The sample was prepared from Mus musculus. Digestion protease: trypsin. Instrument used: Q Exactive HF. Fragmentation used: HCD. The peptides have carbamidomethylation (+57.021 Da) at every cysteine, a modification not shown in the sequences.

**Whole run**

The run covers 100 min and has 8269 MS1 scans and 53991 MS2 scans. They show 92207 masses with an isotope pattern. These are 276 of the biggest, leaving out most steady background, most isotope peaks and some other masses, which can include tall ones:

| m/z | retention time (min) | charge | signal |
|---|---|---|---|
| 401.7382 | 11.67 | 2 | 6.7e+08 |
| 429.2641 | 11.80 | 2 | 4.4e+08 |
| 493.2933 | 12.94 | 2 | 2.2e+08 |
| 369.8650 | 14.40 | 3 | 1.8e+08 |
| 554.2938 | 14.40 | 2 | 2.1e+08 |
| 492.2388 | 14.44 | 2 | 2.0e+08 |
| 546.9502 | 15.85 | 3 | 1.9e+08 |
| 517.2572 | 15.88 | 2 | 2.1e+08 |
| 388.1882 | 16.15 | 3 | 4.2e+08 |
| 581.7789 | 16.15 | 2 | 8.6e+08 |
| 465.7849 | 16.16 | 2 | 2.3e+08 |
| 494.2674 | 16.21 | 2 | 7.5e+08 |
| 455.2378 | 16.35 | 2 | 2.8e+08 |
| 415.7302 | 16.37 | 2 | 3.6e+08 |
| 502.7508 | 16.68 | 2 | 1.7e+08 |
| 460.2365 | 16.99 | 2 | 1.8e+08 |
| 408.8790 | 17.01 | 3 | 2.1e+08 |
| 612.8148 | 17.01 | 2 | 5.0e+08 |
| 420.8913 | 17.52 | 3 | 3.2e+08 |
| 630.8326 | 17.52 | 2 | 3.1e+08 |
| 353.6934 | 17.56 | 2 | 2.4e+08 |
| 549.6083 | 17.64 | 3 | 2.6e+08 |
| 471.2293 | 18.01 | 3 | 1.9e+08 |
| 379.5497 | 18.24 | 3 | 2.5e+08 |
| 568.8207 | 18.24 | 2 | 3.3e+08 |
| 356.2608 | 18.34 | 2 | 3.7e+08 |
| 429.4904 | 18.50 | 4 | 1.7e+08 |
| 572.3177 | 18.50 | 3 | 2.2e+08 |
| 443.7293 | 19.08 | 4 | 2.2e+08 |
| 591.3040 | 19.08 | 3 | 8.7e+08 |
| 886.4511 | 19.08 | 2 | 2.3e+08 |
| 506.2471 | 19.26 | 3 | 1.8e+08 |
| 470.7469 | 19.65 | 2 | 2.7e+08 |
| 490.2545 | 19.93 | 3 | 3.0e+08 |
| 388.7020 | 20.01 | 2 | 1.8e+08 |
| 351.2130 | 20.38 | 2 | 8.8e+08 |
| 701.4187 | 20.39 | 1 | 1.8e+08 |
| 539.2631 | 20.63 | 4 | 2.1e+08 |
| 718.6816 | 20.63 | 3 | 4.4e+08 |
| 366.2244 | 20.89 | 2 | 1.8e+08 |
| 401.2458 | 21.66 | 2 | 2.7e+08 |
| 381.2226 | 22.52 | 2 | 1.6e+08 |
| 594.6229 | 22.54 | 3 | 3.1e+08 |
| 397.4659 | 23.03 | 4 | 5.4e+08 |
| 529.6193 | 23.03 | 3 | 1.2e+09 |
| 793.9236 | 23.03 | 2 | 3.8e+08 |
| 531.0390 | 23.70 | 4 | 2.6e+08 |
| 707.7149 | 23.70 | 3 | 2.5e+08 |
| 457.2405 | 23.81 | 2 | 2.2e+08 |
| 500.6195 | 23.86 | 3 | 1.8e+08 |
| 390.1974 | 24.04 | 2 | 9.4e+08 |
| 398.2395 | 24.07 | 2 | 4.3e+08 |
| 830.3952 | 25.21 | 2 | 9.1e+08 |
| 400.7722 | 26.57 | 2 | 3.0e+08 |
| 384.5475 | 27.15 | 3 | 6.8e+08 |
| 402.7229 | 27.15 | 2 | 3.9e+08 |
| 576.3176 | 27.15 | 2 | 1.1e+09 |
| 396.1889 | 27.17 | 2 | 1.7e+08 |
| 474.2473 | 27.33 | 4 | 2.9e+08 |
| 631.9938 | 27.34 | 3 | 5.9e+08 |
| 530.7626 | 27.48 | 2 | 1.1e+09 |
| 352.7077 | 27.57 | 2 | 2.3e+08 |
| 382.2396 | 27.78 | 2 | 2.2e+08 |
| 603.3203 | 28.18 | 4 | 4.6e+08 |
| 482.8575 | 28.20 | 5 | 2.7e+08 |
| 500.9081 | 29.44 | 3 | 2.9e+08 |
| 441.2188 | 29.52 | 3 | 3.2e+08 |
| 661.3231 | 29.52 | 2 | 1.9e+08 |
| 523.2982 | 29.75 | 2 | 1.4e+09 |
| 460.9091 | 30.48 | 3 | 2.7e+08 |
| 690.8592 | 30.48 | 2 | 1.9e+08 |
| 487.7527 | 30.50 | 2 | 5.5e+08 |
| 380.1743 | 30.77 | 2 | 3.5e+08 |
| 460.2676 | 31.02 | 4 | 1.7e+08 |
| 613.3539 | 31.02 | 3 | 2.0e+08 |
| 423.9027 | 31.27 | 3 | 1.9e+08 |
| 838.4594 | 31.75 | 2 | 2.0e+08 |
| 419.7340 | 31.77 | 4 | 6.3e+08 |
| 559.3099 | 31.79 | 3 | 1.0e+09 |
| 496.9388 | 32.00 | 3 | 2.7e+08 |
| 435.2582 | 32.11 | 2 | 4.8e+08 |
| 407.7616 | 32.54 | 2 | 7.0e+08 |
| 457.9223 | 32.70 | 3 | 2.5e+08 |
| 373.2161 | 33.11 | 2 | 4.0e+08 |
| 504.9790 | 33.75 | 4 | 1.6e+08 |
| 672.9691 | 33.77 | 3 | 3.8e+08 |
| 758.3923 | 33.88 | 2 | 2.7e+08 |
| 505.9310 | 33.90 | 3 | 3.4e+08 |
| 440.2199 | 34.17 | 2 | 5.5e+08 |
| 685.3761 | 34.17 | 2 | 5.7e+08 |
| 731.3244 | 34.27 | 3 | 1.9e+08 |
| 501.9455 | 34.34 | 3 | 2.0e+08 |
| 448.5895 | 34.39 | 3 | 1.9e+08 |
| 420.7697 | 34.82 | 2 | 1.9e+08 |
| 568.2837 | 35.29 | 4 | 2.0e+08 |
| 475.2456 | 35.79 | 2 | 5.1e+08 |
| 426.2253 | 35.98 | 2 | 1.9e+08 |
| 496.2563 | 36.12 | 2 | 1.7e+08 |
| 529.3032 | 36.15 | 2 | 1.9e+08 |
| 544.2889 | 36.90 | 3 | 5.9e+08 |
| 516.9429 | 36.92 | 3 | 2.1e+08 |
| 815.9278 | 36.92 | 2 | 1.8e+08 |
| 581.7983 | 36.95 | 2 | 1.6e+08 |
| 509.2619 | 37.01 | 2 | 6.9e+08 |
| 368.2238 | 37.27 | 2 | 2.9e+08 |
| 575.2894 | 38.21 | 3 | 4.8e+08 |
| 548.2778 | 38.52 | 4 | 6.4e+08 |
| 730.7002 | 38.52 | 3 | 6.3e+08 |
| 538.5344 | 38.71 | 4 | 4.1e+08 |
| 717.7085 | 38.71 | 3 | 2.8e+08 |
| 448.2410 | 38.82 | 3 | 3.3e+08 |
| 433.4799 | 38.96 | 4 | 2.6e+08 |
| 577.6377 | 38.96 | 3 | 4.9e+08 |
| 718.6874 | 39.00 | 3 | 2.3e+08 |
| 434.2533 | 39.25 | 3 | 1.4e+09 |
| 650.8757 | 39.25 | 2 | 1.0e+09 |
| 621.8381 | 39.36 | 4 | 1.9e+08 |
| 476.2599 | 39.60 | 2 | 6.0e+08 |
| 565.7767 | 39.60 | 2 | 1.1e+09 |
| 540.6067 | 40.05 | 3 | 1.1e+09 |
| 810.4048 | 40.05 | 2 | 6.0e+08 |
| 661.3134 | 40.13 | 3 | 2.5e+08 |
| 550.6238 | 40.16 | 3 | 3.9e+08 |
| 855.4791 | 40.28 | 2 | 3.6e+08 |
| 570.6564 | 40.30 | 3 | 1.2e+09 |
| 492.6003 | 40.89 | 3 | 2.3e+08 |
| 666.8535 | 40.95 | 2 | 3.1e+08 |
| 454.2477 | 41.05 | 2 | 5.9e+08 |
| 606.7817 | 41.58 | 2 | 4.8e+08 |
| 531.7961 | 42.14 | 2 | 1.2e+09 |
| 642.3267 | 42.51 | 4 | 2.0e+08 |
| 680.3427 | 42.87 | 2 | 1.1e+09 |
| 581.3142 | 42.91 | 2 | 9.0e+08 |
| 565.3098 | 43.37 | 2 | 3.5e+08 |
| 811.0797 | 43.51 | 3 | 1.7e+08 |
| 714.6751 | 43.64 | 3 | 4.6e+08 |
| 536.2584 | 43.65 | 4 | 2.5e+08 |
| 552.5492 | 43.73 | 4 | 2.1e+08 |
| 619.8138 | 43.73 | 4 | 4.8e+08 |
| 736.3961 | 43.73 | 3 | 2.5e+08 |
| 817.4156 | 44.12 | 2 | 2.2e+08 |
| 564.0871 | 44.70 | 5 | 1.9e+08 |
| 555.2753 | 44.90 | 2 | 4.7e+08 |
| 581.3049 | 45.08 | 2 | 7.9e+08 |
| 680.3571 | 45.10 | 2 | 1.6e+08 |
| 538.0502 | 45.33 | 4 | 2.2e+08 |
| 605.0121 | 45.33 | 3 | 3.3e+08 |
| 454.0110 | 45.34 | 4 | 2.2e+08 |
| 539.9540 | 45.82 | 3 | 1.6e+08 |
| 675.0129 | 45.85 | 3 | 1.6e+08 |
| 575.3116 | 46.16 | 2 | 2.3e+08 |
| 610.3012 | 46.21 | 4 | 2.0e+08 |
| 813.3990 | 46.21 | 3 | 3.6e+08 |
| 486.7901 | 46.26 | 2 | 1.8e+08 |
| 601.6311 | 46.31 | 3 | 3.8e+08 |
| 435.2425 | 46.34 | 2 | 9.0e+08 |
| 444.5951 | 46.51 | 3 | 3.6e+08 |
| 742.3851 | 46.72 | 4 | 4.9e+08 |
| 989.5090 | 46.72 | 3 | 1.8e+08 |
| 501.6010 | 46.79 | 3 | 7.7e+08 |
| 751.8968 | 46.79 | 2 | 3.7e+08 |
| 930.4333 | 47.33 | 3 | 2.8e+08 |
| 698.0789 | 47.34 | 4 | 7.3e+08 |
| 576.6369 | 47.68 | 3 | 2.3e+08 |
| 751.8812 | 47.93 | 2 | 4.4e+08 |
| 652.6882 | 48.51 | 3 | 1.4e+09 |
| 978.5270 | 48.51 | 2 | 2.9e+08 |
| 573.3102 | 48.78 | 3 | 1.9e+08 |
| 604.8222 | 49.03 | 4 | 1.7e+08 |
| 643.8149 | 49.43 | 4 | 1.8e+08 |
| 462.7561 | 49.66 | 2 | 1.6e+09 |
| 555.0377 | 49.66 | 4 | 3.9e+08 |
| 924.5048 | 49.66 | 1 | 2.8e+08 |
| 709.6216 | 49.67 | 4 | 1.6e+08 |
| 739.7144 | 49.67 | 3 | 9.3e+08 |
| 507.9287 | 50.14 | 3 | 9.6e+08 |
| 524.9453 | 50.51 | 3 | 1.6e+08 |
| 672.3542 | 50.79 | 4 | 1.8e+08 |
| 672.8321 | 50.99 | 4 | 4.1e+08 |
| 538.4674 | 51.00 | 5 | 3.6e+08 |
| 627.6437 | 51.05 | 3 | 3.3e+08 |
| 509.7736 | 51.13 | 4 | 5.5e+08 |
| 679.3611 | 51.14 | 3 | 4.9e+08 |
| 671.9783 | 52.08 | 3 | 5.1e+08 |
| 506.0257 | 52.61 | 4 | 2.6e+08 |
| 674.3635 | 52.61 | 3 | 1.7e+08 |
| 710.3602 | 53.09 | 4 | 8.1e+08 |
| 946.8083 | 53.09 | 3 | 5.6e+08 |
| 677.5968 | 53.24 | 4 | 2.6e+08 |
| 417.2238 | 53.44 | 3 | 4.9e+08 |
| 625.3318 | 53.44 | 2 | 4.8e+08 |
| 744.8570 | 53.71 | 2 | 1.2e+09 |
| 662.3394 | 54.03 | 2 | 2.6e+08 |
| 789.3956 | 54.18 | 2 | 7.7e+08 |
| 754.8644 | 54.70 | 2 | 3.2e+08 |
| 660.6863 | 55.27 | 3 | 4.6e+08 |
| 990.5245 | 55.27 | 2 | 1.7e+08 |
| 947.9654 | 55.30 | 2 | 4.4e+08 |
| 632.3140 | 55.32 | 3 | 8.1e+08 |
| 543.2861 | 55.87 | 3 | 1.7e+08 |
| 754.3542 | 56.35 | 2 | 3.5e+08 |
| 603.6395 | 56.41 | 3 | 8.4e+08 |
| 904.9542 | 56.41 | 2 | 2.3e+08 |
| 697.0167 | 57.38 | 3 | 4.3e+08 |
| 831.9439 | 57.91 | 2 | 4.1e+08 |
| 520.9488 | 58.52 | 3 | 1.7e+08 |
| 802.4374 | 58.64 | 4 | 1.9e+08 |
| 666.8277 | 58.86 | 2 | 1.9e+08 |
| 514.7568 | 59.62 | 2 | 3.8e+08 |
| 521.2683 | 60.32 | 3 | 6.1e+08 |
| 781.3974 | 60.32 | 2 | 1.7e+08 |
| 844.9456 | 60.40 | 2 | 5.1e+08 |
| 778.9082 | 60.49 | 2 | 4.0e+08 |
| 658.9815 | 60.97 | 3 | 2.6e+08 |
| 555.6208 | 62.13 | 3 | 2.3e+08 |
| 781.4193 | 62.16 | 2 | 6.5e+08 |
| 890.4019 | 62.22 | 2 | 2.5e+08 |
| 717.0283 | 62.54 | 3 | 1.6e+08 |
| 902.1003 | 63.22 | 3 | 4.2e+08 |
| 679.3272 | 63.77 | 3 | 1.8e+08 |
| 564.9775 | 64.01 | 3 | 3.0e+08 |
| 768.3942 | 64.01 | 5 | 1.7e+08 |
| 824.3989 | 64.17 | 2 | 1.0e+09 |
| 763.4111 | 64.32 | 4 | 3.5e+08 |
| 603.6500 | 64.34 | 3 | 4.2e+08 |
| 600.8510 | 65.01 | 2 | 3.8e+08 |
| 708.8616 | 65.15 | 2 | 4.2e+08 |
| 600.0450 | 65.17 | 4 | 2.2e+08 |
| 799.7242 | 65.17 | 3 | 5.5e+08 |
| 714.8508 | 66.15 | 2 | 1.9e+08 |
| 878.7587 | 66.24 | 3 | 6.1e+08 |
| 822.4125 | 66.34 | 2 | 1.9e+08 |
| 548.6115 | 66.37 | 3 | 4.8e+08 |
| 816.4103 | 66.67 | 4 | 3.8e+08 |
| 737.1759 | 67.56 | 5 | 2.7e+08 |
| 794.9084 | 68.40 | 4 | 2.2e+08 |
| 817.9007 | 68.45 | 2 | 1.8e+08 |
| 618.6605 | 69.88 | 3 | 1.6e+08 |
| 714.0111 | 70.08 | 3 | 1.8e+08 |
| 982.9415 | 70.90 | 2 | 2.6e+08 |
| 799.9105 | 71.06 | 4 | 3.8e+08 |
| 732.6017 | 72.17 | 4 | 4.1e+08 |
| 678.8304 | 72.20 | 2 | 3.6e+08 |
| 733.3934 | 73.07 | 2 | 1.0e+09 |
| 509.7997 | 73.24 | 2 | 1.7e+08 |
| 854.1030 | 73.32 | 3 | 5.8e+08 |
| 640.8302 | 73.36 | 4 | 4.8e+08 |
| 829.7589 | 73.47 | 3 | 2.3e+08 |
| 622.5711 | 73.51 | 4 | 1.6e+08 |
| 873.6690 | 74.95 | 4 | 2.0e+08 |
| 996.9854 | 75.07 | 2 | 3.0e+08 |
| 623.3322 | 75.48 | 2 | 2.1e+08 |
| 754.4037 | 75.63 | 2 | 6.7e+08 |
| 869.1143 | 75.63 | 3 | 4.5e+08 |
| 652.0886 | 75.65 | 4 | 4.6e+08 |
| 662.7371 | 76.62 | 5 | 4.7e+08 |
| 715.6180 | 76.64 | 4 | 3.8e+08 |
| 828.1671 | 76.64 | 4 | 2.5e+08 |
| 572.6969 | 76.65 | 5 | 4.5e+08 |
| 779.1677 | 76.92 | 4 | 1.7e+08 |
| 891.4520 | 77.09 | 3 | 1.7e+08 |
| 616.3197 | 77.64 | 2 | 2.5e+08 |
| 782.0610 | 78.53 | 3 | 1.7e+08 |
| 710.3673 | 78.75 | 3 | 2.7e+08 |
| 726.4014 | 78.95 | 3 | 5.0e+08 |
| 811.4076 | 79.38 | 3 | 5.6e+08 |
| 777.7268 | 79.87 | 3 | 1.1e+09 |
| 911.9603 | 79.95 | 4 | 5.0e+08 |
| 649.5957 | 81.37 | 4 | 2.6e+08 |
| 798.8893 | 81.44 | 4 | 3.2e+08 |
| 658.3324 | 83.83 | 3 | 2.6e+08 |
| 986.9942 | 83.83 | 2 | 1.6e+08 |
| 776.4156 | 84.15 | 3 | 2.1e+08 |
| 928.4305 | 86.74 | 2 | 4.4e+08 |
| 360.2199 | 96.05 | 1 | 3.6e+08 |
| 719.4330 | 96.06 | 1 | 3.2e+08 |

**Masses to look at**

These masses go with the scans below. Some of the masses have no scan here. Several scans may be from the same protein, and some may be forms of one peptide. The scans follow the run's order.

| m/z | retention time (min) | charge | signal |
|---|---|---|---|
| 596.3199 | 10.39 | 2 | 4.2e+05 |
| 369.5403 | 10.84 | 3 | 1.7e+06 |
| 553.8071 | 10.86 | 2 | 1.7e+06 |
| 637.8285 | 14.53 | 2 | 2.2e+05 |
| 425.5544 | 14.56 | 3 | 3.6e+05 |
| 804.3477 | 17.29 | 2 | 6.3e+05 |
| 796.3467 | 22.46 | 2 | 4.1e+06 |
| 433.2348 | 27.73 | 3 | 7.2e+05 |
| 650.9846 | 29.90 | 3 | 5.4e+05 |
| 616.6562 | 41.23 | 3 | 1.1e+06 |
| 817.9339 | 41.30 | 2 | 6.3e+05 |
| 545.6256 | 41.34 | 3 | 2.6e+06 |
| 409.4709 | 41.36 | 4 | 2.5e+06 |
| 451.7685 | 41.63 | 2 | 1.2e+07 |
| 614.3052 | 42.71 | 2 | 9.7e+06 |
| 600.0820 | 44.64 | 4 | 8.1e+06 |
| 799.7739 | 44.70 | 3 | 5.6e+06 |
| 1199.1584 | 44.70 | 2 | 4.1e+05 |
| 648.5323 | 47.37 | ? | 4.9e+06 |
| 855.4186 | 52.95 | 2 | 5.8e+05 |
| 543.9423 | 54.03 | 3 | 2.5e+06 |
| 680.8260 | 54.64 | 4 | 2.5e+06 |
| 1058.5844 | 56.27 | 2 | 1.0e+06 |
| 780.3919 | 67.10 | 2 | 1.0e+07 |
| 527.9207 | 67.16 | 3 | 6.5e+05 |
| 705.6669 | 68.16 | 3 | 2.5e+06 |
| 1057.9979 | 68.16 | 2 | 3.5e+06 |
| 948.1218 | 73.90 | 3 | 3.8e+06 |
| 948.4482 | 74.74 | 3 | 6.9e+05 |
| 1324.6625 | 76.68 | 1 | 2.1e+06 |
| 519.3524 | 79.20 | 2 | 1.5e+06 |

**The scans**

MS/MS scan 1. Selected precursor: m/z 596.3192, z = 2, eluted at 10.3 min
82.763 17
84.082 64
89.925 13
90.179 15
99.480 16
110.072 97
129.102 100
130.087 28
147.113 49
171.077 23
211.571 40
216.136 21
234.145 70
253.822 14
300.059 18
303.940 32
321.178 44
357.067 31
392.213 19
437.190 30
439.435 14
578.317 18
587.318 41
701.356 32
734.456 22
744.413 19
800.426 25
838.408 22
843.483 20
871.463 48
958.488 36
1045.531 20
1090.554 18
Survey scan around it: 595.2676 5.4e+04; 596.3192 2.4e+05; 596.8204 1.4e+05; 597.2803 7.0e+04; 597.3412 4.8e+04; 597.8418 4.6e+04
Annotated peaks: y1 +K 147.113; y2 +S 234.145; y3 +S 321.178; y4 +A 392.213; b5 587.318; b6 +N 701.356; b7 +V 800.426; b8 +A 871.463; b9 +S 958.488; b10 +S 1045.531; y1-18 129.102; y1-17 130.087; y2-18 216.136; y8-17 843.483; imm. K-17 84.082
Best hit: ETTRVNVASSK, probability 0.99
From: Titin (Ttn, A2ASS6)

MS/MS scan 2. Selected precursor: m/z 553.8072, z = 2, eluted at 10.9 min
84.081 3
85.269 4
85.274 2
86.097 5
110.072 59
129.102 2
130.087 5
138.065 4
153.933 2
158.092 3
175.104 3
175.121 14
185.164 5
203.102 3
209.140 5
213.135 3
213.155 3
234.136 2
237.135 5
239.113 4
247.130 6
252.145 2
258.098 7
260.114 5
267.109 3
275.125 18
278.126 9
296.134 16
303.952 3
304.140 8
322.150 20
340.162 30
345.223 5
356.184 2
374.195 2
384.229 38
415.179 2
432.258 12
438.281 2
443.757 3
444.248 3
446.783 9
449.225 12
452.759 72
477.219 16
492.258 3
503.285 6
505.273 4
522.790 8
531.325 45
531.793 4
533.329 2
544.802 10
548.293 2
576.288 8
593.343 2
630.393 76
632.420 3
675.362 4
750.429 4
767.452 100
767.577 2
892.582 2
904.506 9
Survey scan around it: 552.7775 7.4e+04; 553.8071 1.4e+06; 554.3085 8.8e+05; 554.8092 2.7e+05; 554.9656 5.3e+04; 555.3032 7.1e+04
Annotated peaks: y1 +R 175.121; y3 +GL 345.223; y4 +S 432.258; y5 +V 531.325; y6 +V 630.393; y7 +H 767.452; y7(2+) 384.229; y8 +H 904.506; y8(2+) 452.759; y9(2+) +T 503.285; b2 +TT 203.102; b3 +H 340.162; b4 +H 477.219; b5 +V 576.288; b6 +V 675.362; y1-17 158.092; y7-17 750.429; y8-18(2+) 443.757; y8-17(2+) 444.248; b3-18 322.150; a4 449.225; a5 548.293; precursor-18(2+) 544.802; internal HV-28 209.140; internal HV 237.135; internal TH 239.113; internal HH-28 247.130; internal HH 275.125; internal HHV 374.195; imm. L/I 86.097; imm. H 110.072
Best hit: TTHHVVSGLR, probability 0.99
From: Titin (Ttn, A2ASS6)

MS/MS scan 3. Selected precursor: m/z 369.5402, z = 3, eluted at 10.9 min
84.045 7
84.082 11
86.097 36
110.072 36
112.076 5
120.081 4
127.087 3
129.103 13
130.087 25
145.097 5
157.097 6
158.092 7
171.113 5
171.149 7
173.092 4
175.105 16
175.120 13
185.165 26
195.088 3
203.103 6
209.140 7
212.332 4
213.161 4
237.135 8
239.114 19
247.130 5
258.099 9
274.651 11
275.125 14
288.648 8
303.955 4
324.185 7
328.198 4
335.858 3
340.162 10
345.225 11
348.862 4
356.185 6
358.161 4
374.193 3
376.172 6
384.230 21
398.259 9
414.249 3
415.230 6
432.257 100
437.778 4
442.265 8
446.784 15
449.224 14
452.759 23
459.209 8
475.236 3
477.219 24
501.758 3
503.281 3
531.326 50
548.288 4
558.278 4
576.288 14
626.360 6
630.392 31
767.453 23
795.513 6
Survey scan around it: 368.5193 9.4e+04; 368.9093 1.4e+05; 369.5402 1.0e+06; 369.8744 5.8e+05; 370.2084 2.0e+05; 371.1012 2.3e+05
Same neutral mass as scan 2, in a different charge state and at about the same time. Recurring here: that scan's y3, y4, y5, y6, y7, y7(2+), y8(2+) and y9(2+).
Annotated peaks: y1 +R 175.120; y3 +GL 345.225; y4 +S 432.257; y5 +V 531.326; y6 +V 630.392; y7 +H 767.453; y7(2+) 384.230; y8(2+) +H 452.759; y9(2+) +T 503.281; y9(3+) 335.858; b2 +TT 203.103; b3 +H 340.162; b4 +H 477.219; b4(2+) 239.114; b5 +V 576.288; b5(2+) 288.648; y1-17 158.092; y3-17 328.198; y4-18 414.249; y4-17 415.230; b4-18 459.209; b5-18 558.278; a2 175.105; a4 449.224; internal GL 171.113; internal HV-28 209.140; internal HV 237.135; internal HH-28 247.130; internal HH 275.125; internal THH-18 358.161; internal HHV 374.193; internal THH 376.172; imm. L/I 86.097; imm. H 110.072
Best hit: TTHHVVSGLR, probability 0.99
From: Titin (Ttn, A2ASS6)

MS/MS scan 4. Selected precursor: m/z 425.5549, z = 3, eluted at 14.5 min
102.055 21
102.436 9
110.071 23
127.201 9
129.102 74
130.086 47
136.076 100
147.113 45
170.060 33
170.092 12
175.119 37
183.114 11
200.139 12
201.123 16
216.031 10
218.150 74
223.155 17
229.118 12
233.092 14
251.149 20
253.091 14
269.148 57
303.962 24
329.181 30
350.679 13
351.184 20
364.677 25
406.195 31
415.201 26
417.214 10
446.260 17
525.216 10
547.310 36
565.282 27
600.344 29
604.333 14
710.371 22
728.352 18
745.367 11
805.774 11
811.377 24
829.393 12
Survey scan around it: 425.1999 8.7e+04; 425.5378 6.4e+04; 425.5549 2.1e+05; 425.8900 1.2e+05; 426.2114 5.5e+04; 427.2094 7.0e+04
Annotated peaks: y1 +K 147.113; y2 +A 218.150; y4 +VE 446.260; y5 +T 547.310; y6 +Y 710.371; b2 +DH 253.091; b5 +RGV 565.282; b6 +Y 728.352; b6(2+) 364.677; b7 +T 829.393; b7(2+) 415.201; y1-18 129.102; y1-17 130.086; y2-18 200.139; y2-17 201.123; y3-18 329.181; b7-18 811.377; b7-18(2+) 406.195; internal VE 229.118; imm. E 102.055; imm. H 110.071; imm. Y 136.076
Best hit: DHRGVYTVEAK, probability 0.99
From: Titin (Ttn, A2ASS6)

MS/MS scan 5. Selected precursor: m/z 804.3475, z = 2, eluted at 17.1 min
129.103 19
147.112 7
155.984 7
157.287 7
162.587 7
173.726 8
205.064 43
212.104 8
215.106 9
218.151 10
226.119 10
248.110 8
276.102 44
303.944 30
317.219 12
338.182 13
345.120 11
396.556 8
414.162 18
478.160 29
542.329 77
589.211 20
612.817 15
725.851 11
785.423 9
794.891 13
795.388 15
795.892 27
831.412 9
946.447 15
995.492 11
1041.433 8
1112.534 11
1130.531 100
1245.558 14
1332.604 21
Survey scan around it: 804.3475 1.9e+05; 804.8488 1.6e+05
Annotated peaks: y1 +K 147.112; y2 +A 218.151; y3 +V 317.219; y5 +PQ 542.329; y8 +SSD 831.412; y9 +D 946.447; y11 +PS 1130.531; y12 +D 1245.558; y13 +S 1332.604; b2 +M[Oxidation]G 205.064; b3 +A 276.102; b5 +SD 478.160; y1-18 129.103; b3-64 212.104; b4-18 345.120; b5-64 414.162; internal PQ 226.119; internal PSDSSD 589.211
Best hit: M[Oxidation]GASDPSDSSDPQVAK, probability 0.99
From: Titin (Ttn, A2ASS6)

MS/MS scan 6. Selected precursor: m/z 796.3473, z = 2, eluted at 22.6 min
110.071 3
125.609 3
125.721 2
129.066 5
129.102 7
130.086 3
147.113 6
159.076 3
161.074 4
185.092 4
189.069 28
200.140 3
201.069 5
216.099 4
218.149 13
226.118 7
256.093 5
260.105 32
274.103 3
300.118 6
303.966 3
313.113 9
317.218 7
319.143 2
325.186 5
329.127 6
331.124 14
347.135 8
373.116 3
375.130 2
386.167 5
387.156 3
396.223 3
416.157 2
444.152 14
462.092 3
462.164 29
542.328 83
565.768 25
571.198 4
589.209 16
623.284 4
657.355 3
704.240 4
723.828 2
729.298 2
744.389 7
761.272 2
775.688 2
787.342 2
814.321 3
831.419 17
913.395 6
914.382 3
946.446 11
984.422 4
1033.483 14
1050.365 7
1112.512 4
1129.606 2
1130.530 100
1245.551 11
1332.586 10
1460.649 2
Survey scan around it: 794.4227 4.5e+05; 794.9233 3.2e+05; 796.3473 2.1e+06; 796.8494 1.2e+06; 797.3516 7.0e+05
Against scan 5, the neutral mass is about 16.00 Da lighter. Recurring here: scan 5's y2, y3, y5, y8, y9, y11, y12 and y13. Shifted by that mass: that scan's b2 to 189.069, b3 to 260.105, b5 to 462.164.
Annotated peaks: y1 +K 147.113; y2 +A 218.149; y3 +V 317.218; y5 +PQ 542.328; y6 +D 657.355; y7 +S 744.389; y8 +S 831.419; y9 +D 946.446; y10 +S 1033.483; y11 +P 1130.530; y11(2+) 565.768; y12 +D 1245.551; y12(2+) 623.284; y13 +S 1332.586; y15 +GA 1460.649; b2 +MG 189.069; b3 +A 260.105; b4 +S 347.135; b5 +D 462.164; b8 +PSD 761.272; b11 +SSD 1050.365; y1-18 129.102; y1-17 130.086; y2-18 200.140; y11-18 1112.512; b4-18 329.127; b5-18 444.152; a2 161.074; a4 319.143; precursor-18(2+) 787.342; internal GA 129.066; internal AS 159.076; internal PS 185.092; internal GAS 216.099; internal PQ 226.118; internal ASD-18 256.093; internal ASD 274.103; internal SDP 300.118; internal PQV 325.186; internal GASD 331.124; internal PQVA 396.223; internal PSDSSD 589.209
Best hit: MGASDPSDSSDPQVAK, probability 0.99
From: Titin (Ttn, A2ASS6)

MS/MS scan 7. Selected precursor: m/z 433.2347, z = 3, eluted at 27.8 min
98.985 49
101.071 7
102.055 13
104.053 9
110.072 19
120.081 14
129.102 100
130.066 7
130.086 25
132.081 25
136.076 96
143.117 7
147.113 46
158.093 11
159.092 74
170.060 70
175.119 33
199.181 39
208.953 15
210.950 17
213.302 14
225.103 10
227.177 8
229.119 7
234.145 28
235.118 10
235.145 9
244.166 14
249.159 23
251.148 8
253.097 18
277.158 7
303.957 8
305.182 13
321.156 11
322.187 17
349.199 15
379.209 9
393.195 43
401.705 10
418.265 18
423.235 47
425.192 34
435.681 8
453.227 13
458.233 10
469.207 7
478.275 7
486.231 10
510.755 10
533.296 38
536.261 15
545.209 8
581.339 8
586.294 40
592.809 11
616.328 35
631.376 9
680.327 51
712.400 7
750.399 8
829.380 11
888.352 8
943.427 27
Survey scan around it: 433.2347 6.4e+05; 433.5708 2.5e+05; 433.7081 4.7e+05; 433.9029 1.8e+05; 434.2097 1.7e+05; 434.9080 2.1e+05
Annotated peaks: y1 +R 175.119; y2 +F 322.187; y3 +T 423.235; y4 +Y 586.294; y6 +NE 829.380; y7 +N 943.427; y8(2+) +K 536.261; y9(2+) +I 592.809; b2 +LI 227.177; b6 712.400; y1-17 158.093; a2 199.181; internal KNNE 486.231; imm. E 102.055; imm. F 120.081; imm. Y 136.076
Best hit: LIKNNEYTFR, probability 0.99
From: Titin (Ttn, A2ASS6)
Probably mixed in: WM[Oxidation]DLASK (2+), giving y1 147.113; y2 234.145; y3 305.182; y4 418.265; y5 533.296; y6 680.327

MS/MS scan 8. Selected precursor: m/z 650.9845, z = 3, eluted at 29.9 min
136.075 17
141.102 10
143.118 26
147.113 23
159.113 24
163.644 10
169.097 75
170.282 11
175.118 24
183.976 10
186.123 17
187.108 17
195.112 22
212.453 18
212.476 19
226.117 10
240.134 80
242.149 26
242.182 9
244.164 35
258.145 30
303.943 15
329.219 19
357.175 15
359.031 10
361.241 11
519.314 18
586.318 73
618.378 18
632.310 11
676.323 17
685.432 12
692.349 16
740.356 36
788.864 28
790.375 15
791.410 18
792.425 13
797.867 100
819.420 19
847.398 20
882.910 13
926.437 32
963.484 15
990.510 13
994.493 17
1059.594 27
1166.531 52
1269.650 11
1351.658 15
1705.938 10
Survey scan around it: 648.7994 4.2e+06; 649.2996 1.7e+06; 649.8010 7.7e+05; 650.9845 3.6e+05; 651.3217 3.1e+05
Annotated peaks: y1 +K 147.113; y3 +TI 361.241; y5 +TG 519.314; y6 +V 618.378; y9 +SCE 994.493; y11 +GD 1166.531; y13 +GK 1351.658; y13(2+) 676.323; y15(2+) +GA 740.356; y16(2+) +N[Deamidated] 797.867; y17(2+) +V 847.398; y18(2+) +A 882.910; y19(2+) +S 926.437; b2 +VS 187.108; b3 +A 258.145; y16-18(2+) 788.864; b2-18 169.097; b3-18 240.134; a2 159.113; internal GK 186.123
Best hit: VSAVN[Deamidated]GAGKGDSCEVTGTIK, probability 0.99
From: Titin (Ttn, A2ASS6)

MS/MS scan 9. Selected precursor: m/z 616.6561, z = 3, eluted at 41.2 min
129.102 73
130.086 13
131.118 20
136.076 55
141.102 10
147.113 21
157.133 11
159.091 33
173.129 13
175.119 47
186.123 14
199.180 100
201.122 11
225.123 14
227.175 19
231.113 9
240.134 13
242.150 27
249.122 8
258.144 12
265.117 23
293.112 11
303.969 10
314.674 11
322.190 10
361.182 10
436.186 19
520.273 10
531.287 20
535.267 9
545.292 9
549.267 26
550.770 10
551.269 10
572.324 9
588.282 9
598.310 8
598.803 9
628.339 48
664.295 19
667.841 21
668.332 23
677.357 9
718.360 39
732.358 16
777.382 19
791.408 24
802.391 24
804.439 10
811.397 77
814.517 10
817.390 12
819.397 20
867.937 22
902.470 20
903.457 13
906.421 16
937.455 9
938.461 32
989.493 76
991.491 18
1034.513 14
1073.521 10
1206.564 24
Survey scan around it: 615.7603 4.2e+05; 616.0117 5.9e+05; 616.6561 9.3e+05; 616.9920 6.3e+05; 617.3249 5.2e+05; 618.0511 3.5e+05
Annotated peaks: y1 +K 147.113; y3 +CE 436.186; y4 +L 549.267; y5 +D 664.295; y6 +L 777.382; y7 +E 906.421; y8 +K 1034.513; y10 +GD 1206.564; y11(2+) +K 667.841; y12(2+) +T 718.360; y13(2+) +W 811.397; y14(2+) +I 867.937; b2 +II 227.175; y1-18 129.102; y1-17 130.086; y2-18 258.144; y13-18(2+) 802.391; a2 199.180; imm. W 159.091
Best hit: IIWTKGDKELDLCEK, probability 0.99
From: Titin (Ttn, A2ASS6)

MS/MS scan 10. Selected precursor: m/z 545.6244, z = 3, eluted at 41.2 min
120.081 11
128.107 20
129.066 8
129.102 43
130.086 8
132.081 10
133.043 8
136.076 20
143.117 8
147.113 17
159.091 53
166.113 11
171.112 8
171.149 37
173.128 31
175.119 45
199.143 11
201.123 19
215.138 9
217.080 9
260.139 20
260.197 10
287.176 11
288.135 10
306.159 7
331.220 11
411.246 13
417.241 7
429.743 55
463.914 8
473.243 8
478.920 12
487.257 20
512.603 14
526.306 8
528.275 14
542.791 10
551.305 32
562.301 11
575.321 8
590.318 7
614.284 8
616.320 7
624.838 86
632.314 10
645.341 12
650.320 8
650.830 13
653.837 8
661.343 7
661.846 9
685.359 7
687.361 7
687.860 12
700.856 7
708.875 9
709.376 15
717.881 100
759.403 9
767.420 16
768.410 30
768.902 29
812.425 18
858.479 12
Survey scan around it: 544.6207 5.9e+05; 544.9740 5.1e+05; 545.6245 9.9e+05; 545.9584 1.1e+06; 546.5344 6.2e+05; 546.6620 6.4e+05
Annotated peaks: y1 +R 175.119; y2 +R 331.220; y2(2+) 166.113; y4(2+) +IE 287.176; y7 +GVE 858.479; y7(2+) 429.743; y8(2+) +D 487.257; y9(2+) +K 551.305; y10(2+) +F 624.838; y11(2+) +W 717.881; y11(3+) 478.920; y12(2+) +T 768.410; y12(3+) 512.603; b2 +VT 201.123; y5-17 685.359; y9-17(2+) 542.791; y10-17(2+) 616.320; y11-18(2+) 708.875; y12-18(2+) 759.403; b5-17 645.341; a2 173.128; internal TW-28 260.139; internal TW 288.135; internal EIER 528.275; imm. F 120.081; imm. W 159.091
Best hit: VTWFKDGVEIERR, probability 0.99
From: Titin (Ttn, A2ASS6)

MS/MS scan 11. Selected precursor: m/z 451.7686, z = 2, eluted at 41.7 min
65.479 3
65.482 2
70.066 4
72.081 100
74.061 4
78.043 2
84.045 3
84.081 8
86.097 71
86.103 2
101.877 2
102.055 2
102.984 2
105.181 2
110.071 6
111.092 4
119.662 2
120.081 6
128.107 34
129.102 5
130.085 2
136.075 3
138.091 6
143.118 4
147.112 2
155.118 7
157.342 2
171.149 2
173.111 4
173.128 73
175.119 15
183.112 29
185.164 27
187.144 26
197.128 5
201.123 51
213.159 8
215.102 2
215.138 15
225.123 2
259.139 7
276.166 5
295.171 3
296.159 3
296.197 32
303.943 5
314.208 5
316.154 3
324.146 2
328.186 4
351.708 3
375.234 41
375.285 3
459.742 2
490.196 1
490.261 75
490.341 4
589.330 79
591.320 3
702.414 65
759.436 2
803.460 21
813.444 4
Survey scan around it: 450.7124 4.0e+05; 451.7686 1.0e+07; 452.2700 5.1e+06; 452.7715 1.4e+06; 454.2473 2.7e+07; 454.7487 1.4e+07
Annotated peaks: y1 +R 175.119; y2 +T 276.166; y3 +V 375.234; y4 +D 490.261; y5 +V 589.330; y5(2+) 295.171; y6 +L 702.414; y6(2+) 351.708; y7 +T 803.460; b2 +VT 201.123; b3 +L 314.208; y2-17 259.139; b2-18 183.112; b3-18 296.197; a2 173.128; internal LV-28 185.164; internal TL-28 187.144; internal TL-18 197.128; internal LV 213.159; internal VD 215.102; internal TL 215.138; internal LVD 328.186; imm. V 72.081; imm. T 74.061; imm. L/I 86.097
Best hit: VTLVDVTR, probability 0.99
From: Titin (Ttn, A2ASS6)

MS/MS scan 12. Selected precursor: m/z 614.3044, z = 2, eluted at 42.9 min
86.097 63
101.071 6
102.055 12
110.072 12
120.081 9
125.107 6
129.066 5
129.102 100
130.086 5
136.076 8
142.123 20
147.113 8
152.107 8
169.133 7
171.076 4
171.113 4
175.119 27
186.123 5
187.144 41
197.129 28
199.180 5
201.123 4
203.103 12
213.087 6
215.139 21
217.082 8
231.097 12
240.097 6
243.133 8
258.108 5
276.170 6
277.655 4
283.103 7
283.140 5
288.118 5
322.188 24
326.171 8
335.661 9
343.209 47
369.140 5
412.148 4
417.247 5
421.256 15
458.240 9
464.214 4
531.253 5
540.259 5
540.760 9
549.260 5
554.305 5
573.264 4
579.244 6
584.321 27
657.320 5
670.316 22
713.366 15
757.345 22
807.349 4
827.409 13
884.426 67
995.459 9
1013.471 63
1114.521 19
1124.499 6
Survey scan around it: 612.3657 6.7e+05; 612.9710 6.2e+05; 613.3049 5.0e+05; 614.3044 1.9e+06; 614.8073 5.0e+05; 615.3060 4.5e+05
Annotated peaks: y1 +R 175.119; y2 +F 322.188; y3 +V 421.256; y4 +Y 584.321; y5 +E 713.366; y6 +N 827.409; y7 +G 884.426; y8 +E 1013.471; y9 +T 1114.521; b2 +LT 215.139; b7 807.349; y8-18 995.459; b2-18 197.129; b3-18 326.171; a2 187.144; internal TE-28 203.103; internal TE-18 213.087; internal TE 231.097; internal TEG 288.118; imm. L/I 86.097; imm. E 102.055; imm. F 120.081; imm. Y 136.076
Best hit: LTEGNEYVFR, probability 0.99
From: Titin (Ttn, A2ASS6)

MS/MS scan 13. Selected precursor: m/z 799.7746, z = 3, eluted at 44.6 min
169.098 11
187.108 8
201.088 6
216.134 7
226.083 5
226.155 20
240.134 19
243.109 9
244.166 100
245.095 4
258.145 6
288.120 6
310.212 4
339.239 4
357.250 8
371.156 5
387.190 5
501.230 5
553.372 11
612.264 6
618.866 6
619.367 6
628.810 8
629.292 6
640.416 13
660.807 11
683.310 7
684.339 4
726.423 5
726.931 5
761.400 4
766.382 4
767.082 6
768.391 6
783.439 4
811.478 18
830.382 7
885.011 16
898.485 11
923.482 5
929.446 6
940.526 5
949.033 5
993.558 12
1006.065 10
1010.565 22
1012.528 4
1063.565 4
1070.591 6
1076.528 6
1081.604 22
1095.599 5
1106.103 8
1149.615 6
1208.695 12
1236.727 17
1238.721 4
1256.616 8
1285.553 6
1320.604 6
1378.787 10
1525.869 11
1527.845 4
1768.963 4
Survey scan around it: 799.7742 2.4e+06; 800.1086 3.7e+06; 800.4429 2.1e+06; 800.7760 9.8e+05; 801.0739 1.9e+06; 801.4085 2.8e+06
Annotated peaks: y2 +PK 244.166; y3 +I 357.250; y5 +PV 553.372; y8 +SEE 898.485; y11 +PLK 1236.727; y11(2+) 618.866; y13(2+) +SK 726.423; y15(2+) +GI 811.478; y16(2+) +F 885.011; y17(2+) +Q 949.033; y18(2+) +N 1006.065; y19(2+) +E 1070.591; y20(2+) +A 1106.103; y21(2+) +S 1149.615; b2 +VS 187.108; b3 +A 258.145; b4 +E 387.190; b5 +N 501.230; b6 +Q 629.292; y2-18 226.155; y3-18 339.239; y17-17(2+) 940.526; b2-18 169.098; b3-18 240.134; b6-17 612.264; b9-17 929.446; b19-17(2+) 1012.528; internal AE 201.088; internal SK 216.134; internal NQ 243.109; internal SAE 288.120; internal PVI 310.212; y11(2+) M+1 619.367; y13(2+) M+1 726.931
Best hit: VSAENQFGISKPLKSEEPVIPK, probability 0.99
From: Titin (Ttn, A2ASS6)

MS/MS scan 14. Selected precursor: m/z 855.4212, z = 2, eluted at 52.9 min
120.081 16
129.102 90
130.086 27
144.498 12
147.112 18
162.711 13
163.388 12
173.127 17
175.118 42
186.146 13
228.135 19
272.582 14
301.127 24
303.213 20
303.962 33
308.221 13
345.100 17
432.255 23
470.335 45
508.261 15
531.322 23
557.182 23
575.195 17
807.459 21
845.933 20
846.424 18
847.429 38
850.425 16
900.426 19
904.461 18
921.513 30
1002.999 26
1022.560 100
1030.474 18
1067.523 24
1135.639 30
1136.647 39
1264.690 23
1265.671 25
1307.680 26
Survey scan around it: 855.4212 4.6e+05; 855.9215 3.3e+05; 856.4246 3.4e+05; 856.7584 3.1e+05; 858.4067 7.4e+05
Annotated peaks: y1 +R 175.118; y2 +K 303.213; y3 +E 432.255; y4 +V 531.322; y6 +YI 807.459; y7 +N 921.513; y8 +T 1022.560; y9 +I 1135.639; y10 +E 1264.690; b4 345.100; b6 +TE 575.195; b6-18 557.182; precursor-18(2+) 846.424; y9 M+1 1136.647
Best hit: DDGGTEITNYIVEKR, probability 0.99
From: Titin (Ttn, A2ASS6)

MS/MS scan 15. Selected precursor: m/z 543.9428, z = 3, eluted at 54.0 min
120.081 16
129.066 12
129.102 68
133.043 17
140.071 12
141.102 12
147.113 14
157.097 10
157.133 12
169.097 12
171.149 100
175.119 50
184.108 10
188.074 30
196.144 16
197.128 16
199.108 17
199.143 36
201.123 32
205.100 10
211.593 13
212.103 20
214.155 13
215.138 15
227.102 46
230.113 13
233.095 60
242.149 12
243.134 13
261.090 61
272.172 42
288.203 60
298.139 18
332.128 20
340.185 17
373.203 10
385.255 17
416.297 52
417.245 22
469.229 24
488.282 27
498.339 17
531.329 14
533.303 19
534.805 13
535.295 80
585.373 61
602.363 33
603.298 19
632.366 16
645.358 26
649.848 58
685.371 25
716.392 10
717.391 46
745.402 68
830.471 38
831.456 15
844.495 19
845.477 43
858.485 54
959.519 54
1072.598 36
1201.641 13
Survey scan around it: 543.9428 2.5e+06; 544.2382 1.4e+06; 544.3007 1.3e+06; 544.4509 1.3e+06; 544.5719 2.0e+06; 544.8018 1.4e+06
Annotated peaks: y1 +K 147.113; y3 +LR 416.297; y4 +D 531.329; y5 +A 602.363; y6 +D 717.391; y7 +L 830.471; y8 +E 959.519; y9 +I 1072.598; y10 +E 1201.641; y11(2+) +P 649.848; y12(2+) +A 685.371; b2 +ME 261.090; b3 +A 332.128; y1-18 129.102; a2 233.095; internal EAP 298.139; internal PEI 340.185; internal PEIE 469.229
Best hit: MEAPEIELDADLRK, probability 0.99
From: Titin (Ttn, A2ASS6)

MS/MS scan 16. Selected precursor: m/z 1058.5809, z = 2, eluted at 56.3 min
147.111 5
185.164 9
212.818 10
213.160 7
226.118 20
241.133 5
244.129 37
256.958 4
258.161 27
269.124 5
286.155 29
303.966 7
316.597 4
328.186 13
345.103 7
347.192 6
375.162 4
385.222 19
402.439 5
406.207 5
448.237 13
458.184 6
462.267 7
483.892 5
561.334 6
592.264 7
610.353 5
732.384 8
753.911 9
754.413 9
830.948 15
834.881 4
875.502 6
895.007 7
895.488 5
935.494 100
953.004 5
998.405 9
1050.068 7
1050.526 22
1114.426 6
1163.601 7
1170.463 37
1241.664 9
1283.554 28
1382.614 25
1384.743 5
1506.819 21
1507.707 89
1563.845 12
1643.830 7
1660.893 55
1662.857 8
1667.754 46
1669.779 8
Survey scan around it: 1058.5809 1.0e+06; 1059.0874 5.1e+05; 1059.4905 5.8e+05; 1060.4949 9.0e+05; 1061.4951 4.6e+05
Annotated peaks: y1 +K 147.111; y3 +AE 347.192; y4 +T 448.237; y5 +L 561.334; y7 +NG 732.384; y12 1241.664; y15 +PPA 1506.819; y15(2+) 753.911; y16 +G 1563.845; y17 +P 1660.893; y17(2+) 830.948; y18(2+) +K 895.007; b2 +VL 213.160; b3 +D 328.186; b6 +KPG 610.353; b9 +PPA 875.502; a2 185.164; precursor-17(2+) 1050.068; internal PAG 226.118; y15(2+) M+1 754.413
Best hit: VLDKPGPPAGPLEINGLTAEK, probability 0.90
From: Titin (Ttn, A2ASS6)

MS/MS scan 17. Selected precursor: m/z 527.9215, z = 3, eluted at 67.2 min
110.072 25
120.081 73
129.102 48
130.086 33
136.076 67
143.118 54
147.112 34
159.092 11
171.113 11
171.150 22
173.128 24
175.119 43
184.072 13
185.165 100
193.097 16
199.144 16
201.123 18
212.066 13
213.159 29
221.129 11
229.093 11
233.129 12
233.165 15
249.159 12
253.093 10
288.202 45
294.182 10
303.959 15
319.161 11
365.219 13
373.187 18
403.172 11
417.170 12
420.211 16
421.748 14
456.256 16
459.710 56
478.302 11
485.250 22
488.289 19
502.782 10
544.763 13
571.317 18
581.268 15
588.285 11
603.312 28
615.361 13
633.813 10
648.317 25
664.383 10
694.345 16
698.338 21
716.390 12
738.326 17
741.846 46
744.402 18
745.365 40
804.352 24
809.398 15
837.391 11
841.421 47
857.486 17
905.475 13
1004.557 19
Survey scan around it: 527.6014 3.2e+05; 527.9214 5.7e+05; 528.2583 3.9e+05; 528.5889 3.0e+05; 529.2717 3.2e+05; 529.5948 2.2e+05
Annotated peaks: y1 +R 175.119; y3 +YF 485.250; y4 +Y 648.317; y5 +P 745.365; y5(2+) 373.187; y10(2+) 633.813; y11(2+) +E 698.338; y12(2+) +S 741.846; b7 738.326; b8 +V 837.391; a8 809.398; imm. F 120.081; imm. Y 136.076
Best hit: VSELTEGVPYYFR, carrying a sodium ion in place of a proton (+21.982 Da) at an undetermined site, probability 0.90
From: Titin (Ttn, A2ASS6)

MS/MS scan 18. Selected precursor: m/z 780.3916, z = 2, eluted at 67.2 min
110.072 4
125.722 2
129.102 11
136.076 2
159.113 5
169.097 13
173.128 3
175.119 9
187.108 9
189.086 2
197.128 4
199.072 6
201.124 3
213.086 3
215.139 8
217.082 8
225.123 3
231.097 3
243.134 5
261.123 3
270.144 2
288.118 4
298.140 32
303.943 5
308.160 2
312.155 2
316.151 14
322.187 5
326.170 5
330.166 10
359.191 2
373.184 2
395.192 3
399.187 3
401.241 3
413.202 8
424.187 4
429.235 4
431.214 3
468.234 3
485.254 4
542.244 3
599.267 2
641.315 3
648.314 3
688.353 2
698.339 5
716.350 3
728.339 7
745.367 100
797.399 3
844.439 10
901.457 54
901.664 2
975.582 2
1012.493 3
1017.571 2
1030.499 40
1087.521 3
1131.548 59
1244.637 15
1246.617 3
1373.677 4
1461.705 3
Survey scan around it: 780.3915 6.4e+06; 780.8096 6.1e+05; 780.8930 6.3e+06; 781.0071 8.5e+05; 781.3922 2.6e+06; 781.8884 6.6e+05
Against scan 17, the neutral mass is about 21.97 Da lighter. Shared peaks include scan 17's y1, y3, y4 and y5. Shifted by that mass: that scan's b7 to 716.350.
Annotated peaks: y1 +R 175.119; y2 +F 322.187; y3 +Y 485.254; y4 +Y 648.314; y5 +P 745.367; y6 +V 844.439; y7 +G 901.457; y8 +E 1030.499; y9 +T 1131.548; y10 +L 1244.637; y11 +E 1373.677; b2 +VS 187.108; b3 +E 316.151; b4 +L 429.235; b7 +TEG 716.350; y5-17 728.339; y8-18 1012.493; b2-18 169.097; b3-18 298.140; b6-18 641.315; b7-18 698.339; b8-18 797.399; a2 159.113; a4 401.241; a7 688.353; internal SE-28 189.086; internal VP 197.128; internal SE-18 199.072; internal TE-18 213.086; internal LT 215.139; internal SE 217.082; internal EL-18 225.123; internal TE 231.097; internal EL 243.134; internal PY 261.123; internal TEG 288.118; internal SEL-18 312.155; internal SEL 330.166; internal PYY 424.187; internal SELT 431.214; imm. Y 136.076
Best hit: VSELTEGVPYYFR, probability 0.99
From: Titin (Ttn, A2ASS6)

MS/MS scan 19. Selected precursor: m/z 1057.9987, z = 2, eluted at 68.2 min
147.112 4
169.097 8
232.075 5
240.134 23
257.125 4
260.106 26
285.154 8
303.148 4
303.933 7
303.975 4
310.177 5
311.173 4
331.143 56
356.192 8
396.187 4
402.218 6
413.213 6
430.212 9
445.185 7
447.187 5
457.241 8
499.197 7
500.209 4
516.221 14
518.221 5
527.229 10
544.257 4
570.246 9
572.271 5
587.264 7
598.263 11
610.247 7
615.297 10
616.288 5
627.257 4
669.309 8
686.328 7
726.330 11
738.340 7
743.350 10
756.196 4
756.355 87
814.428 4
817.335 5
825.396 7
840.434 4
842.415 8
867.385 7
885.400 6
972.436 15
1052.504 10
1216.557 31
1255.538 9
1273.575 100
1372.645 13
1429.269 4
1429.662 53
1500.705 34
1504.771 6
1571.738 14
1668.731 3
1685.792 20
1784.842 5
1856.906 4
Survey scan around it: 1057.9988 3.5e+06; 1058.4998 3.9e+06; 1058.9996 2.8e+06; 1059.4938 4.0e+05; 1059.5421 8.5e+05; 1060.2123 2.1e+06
Annotated peaks: y1 +K 147.112; y2 +Y 310.177; y3 +F 457.241; y4 +D 572.271; y6 +PS 756.355; y7 +E 885.400; y8 +S 972.436; y10 +PF 1216.557; y11 +G 1273.575; y12 +V 1372.645; y13 +G 1429.662; y14 +A 1500.705; y15 +A 1571.738; y16 +N 1685.792; y17 +V 1784.842; b2 +VC 260.106; b3 +A 331.143; b4 +V 430.212; b5 +N 544.257; b6 +A 615.297; b7 +A 686.328; b8 +G 743.350; b9 +V 842.415; y6-18 738.340; y7-18 867.385; b5-17 527.229; b6-17 598.263; b7-17 669.309; b8-17 726.330; b9-17 825.396; a3 303.148; a4 402.218; a9 814.428; internal CA 232.075; internal NAA 257.125; internal AVN 285.154; internal GVGP 311.173; internal AVNA 356.192; internal CAVN 445.185; internal PSDF 447.187; internal PSDFY 610.247
Best hit: VCAVNAAGVGPFSEPSDFYK, probability 0.99
From: Titin (Ttn, A2ASS6)

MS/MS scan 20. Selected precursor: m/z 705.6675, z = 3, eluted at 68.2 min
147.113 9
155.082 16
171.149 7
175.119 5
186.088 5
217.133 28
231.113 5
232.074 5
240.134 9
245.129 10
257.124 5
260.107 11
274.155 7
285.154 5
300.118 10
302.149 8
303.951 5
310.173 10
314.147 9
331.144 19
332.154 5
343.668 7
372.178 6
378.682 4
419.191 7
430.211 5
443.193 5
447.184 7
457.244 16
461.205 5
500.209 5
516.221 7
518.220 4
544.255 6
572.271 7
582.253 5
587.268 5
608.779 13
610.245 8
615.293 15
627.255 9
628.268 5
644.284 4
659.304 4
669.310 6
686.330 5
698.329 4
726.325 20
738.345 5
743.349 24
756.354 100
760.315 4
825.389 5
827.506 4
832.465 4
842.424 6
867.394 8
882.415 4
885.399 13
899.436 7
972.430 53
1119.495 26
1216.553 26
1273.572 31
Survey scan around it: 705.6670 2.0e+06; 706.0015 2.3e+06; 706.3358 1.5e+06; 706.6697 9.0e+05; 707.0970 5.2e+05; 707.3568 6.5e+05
Same neutral mass as scan 19, at another charge and at about the same time. Recurring here: scan 19's y2, y3, y4, y6, y7, y8, y10 and y11.
Annotated peaks: y1 +K 147.113; y2 +Y 310.173; y3 +F 457.244; y4 +D 572.271; y5 +S 659.304; y6 +P 756.354; y6(2+) 378.682; y7 +E 885.399; y8 +S 972.430; y9 +F 1119.495; y10 +P 1216.553; y10(2+) 608.779; y11 +G 1273.572; b2 +VC 260.107; b3 +A 331.144; b4 +V 430.211; b5 +N 544.255; b6 +A 615.293; b7 +A 686.330; b8 +G 743.349; b9 +V 842.424; b10 +G 899.436; y6-18 738.345; y7-18 867.394; b8-17 726.325; b9-17 825.389; b10-17 882.415; internal GP 155.082; internal NA 186.088; internal PF-28 217.133; internal CA 232.074; internal PF 245.129; internal NAA 257.124; internal AVN 285.154; internal PSD 300.118; internal GPF 302.149; internal NAAG 314.147; internal PSDF 447.184; internal PFSE 461.205
Best hit: VCAVNAAGVGPFSEPSDFYK, probability 0.99
From: Titin (Ttn, A2ASS6)

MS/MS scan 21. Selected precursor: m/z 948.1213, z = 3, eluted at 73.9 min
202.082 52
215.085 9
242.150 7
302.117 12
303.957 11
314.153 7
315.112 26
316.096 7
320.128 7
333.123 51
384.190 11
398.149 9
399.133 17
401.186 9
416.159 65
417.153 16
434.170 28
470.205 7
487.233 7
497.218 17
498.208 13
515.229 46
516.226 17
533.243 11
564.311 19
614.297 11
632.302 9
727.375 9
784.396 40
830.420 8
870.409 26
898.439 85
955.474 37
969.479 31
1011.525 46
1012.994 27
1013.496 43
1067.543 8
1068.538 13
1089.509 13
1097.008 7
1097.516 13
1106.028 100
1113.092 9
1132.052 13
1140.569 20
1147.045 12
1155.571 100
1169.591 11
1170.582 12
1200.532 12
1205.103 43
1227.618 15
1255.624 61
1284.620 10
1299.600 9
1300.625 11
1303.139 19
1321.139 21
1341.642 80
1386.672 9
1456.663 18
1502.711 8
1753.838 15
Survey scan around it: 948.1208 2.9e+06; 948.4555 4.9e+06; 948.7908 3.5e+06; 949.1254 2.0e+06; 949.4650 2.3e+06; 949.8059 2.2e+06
Annotated peaks: y4 564.311; y5 +Y 727.375; y6 +G 784.396; y7 +N 898.439; y8 +I 1011.525; y9 +E 1140.569; y10 +S 1227.618; y10(2+) 614.297; y11 +G 1284.620; y12 +G 1341.642; y13 +D 1456.663; y16 +PTV 1753.838; y17(2+) +R 955.474; y18(2+) +D 1012.994; y19(2+) +W 1106.028; y20(2+) +V 1155.571; y21(2+) +V 1205.103; y22(2+) +T 1255.624; y23(2+) +M 1321.139; b2 +NS 202.082; b3 +M 333.123; b4 +T 434.170; b5 +V 533.243; b6 +V 632.302; b9 +WDR 1089.509; b12 +PTV 1386.672; y6-17(2+) 384.190; y19-18(2+) 1097.008; y19-17(2+) 1097.516; y20-17(2+) 1147.045; b3-18 315.112; b3-17 316.096; b4-18 416.159; b5-18 515.229; internal SMT-18 302.117; internal SMT 320.128; y18(2+) M+1 1013.496
Best hit: NSMTVVWDRPTVDGGSEINGYFLER, probability 0.99
From: Titin (Ttn, A2ASS6)

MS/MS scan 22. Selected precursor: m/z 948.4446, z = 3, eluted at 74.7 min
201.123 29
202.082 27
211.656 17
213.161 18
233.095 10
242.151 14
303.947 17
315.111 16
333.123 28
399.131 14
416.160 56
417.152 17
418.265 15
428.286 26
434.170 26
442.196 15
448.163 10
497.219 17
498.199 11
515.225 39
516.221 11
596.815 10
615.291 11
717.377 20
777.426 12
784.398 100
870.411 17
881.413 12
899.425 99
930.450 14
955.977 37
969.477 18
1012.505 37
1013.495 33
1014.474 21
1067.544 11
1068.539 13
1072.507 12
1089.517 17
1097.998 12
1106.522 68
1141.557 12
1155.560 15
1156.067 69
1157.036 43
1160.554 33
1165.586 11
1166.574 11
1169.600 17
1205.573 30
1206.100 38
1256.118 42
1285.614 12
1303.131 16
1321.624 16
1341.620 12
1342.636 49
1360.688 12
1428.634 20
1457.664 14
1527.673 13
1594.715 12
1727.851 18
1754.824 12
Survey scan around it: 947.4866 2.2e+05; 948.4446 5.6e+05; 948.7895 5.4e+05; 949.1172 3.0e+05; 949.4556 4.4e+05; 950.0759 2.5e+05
Relative to scan 21, this peptide measures about 0.97 Da heavier. Recurring here: scan 21's b2, b3, b4, b9 and y6. Moved by the same mass: scan 21's y7 to 899.425, y8 to 1012.505, y9 to 1141.557, y11 to 1285.614, y12 to 1342.636.
Annotated peaks: y6 784.398; y7 +N[Deamidated] 899.425; y8 +I 1012.505; y9 +E 1141.557; y11 +GS 1285.614; y12 +G 1342.636; y13 +D 1457.664; y16 +PTV 1754.824; y17(2+) +R 955.977; y18(2+) +D 1013.495; y19(2+) +W 1106.522; y20(2+) +V 1156.067; y21(2+) +V 1205.573; y22(2+) +T 1256.118; y23(2+) +M 1321.624; b2 +NS 202.082; b3 +M 333.123; b4 +T 434.170; b9 1089.517; y7-18 881.413; y19-17(2+) 1097.998; b3-18 315.111; b4-18 416.160; b5-18 515.225; b5-17 516.221; b6-17 615.291; b9-17 1072.507; internal TV 201.123; internal MT 233.095
Best hit: NSMTVVWDRPTVDGGSEIN[Deamidated]GYFLER, probability 0.99
From: Titin (Ttn, A2ASS6)

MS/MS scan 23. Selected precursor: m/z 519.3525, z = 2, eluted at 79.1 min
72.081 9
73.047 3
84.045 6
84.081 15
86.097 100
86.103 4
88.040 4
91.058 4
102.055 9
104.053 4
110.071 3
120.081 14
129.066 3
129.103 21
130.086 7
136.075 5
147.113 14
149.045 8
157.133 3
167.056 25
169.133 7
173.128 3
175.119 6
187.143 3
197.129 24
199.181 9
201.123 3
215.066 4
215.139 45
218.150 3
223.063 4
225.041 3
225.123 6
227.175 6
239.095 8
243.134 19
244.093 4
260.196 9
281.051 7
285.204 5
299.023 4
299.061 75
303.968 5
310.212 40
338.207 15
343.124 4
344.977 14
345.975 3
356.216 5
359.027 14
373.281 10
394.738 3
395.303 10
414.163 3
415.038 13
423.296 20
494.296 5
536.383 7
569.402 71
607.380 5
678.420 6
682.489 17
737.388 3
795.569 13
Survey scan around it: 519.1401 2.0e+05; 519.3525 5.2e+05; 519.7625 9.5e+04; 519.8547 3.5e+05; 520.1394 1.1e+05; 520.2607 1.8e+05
Annotated peaks: y1 +K 147.113; y2 +I 260.196; y3 +L 373.281; y5 +PV 569.402; y5(2+) 285.204; y6 +L 682.489; y7 +L 795.569; b2 +EL 243.134; b3 +L 356.216; y1-18 129.103; y1-17 130.086; b2-18 225.123; b3-18 338.207; a1 102.055; a2 215.139; internal PV-28 169.133; internal PV 197.129; internal LL-28 199.181; internal LL 227.175; internal LPV 310.212; internal LLPV 423.296; imm. V 72.081; imm. E-18 84.045; imm. K-17 84.081; imm. L/I 86.097
Best hit: ELLLPVLIK, probability 0.99
From: Titin (Ttn, A2ASS6)

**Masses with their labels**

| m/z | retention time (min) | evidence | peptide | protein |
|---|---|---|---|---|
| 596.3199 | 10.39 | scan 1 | ETTRVNVASSK | Ttn |
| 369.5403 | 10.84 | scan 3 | TTHHVVSGLR | Ttn |
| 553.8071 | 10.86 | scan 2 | TTHHVVSGLR | Ttn |
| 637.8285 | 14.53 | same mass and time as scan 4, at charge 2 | DHRGVYTVEAK | Ttn |
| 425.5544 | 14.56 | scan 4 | DHRGVYTVEAK | Ttn |
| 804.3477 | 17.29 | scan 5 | M[Oxidation]GASDPSDSSDPQVAK | Ttn |
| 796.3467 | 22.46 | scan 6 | MGASDPSDSSDPQVAK | Ttn |
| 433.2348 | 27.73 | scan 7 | LIKNNEYTFR | Ttn |
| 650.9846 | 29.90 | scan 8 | VSAVN[Deamidated]GAGKGDSCEVTGTIK | Ttn |
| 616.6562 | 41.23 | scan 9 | IIWTKGDKELDLCEK | Ttn |
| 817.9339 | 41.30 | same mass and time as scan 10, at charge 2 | VTWFKDGVEIERR | Ttn |
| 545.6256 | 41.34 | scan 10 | VTWFKDGVEIERR | Ttn |
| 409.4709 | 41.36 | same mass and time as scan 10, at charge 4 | VTWFKDGVEIERR | Ttn |
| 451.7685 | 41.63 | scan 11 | VTLVDVTR | Ttn |
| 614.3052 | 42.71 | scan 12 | LTEGNEYVFR | Ttn |
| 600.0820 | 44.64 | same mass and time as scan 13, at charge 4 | VSAENQFGISKPLKSEEPVIPK | Ttn |
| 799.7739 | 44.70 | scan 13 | VSAENQFGISKPLKSEEPVIPK | Ttn |
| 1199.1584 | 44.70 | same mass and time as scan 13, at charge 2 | VSAENQFGISKPLKSEEPVIPK | Ttn |
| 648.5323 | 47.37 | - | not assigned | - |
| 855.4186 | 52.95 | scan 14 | DDGGTEITNYIVEKR | Ttn |
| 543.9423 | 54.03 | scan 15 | MEAPEIELDADLRK | Ttn |
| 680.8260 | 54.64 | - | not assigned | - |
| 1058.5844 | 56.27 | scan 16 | VLDKPGPPAGPLEINGLTAEK | Ttn |
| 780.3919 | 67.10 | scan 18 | VSELTEGVPYYFR | Ttn |
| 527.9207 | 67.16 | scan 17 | VSELTEGVPYYFR, carrying a sodium ion in place of a proton (+21.982 Da) at an undetermined site | Ttn |
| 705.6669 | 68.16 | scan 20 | VCAVNAAGVGPFSEPSDFYK | Ttn |
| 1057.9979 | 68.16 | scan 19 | VCAVNAAGVGPFSEPSDFYK | Ttn |
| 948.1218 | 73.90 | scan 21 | NSMTVVWDRPTVDGGSEINGYFLER | Ttn |
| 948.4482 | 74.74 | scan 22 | NSMTVVWDRPTVDGGSEIN[Deamidated]GYFLER | Ttn |
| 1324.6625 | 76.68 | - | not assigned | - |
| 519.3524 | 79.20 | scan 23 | ELLLPVLIK | Ttn |

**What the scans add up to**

- Scans 1, 2, 3, 4, 5, 6, 7, 8, 9, 10, 11, 12, 13, 14, 15, 16, 17, 18, 19, 20, 21, 22 and 23: 18 peptides of Titin (Ttn, A2ASS6). These scans cover residues 26891-26904, 27091-27098, 27226-27236, 27668-27688, 27952-27967, 28218-28227, 28249-28257, 28869-28893, 28929-28948, 29779-29791, 29813-29823, 30117-30136, 30298-30310, 30556-30570, 30868-30882, 30993-31002, 31685-31694 and 32091-32112 of its 35213 residues.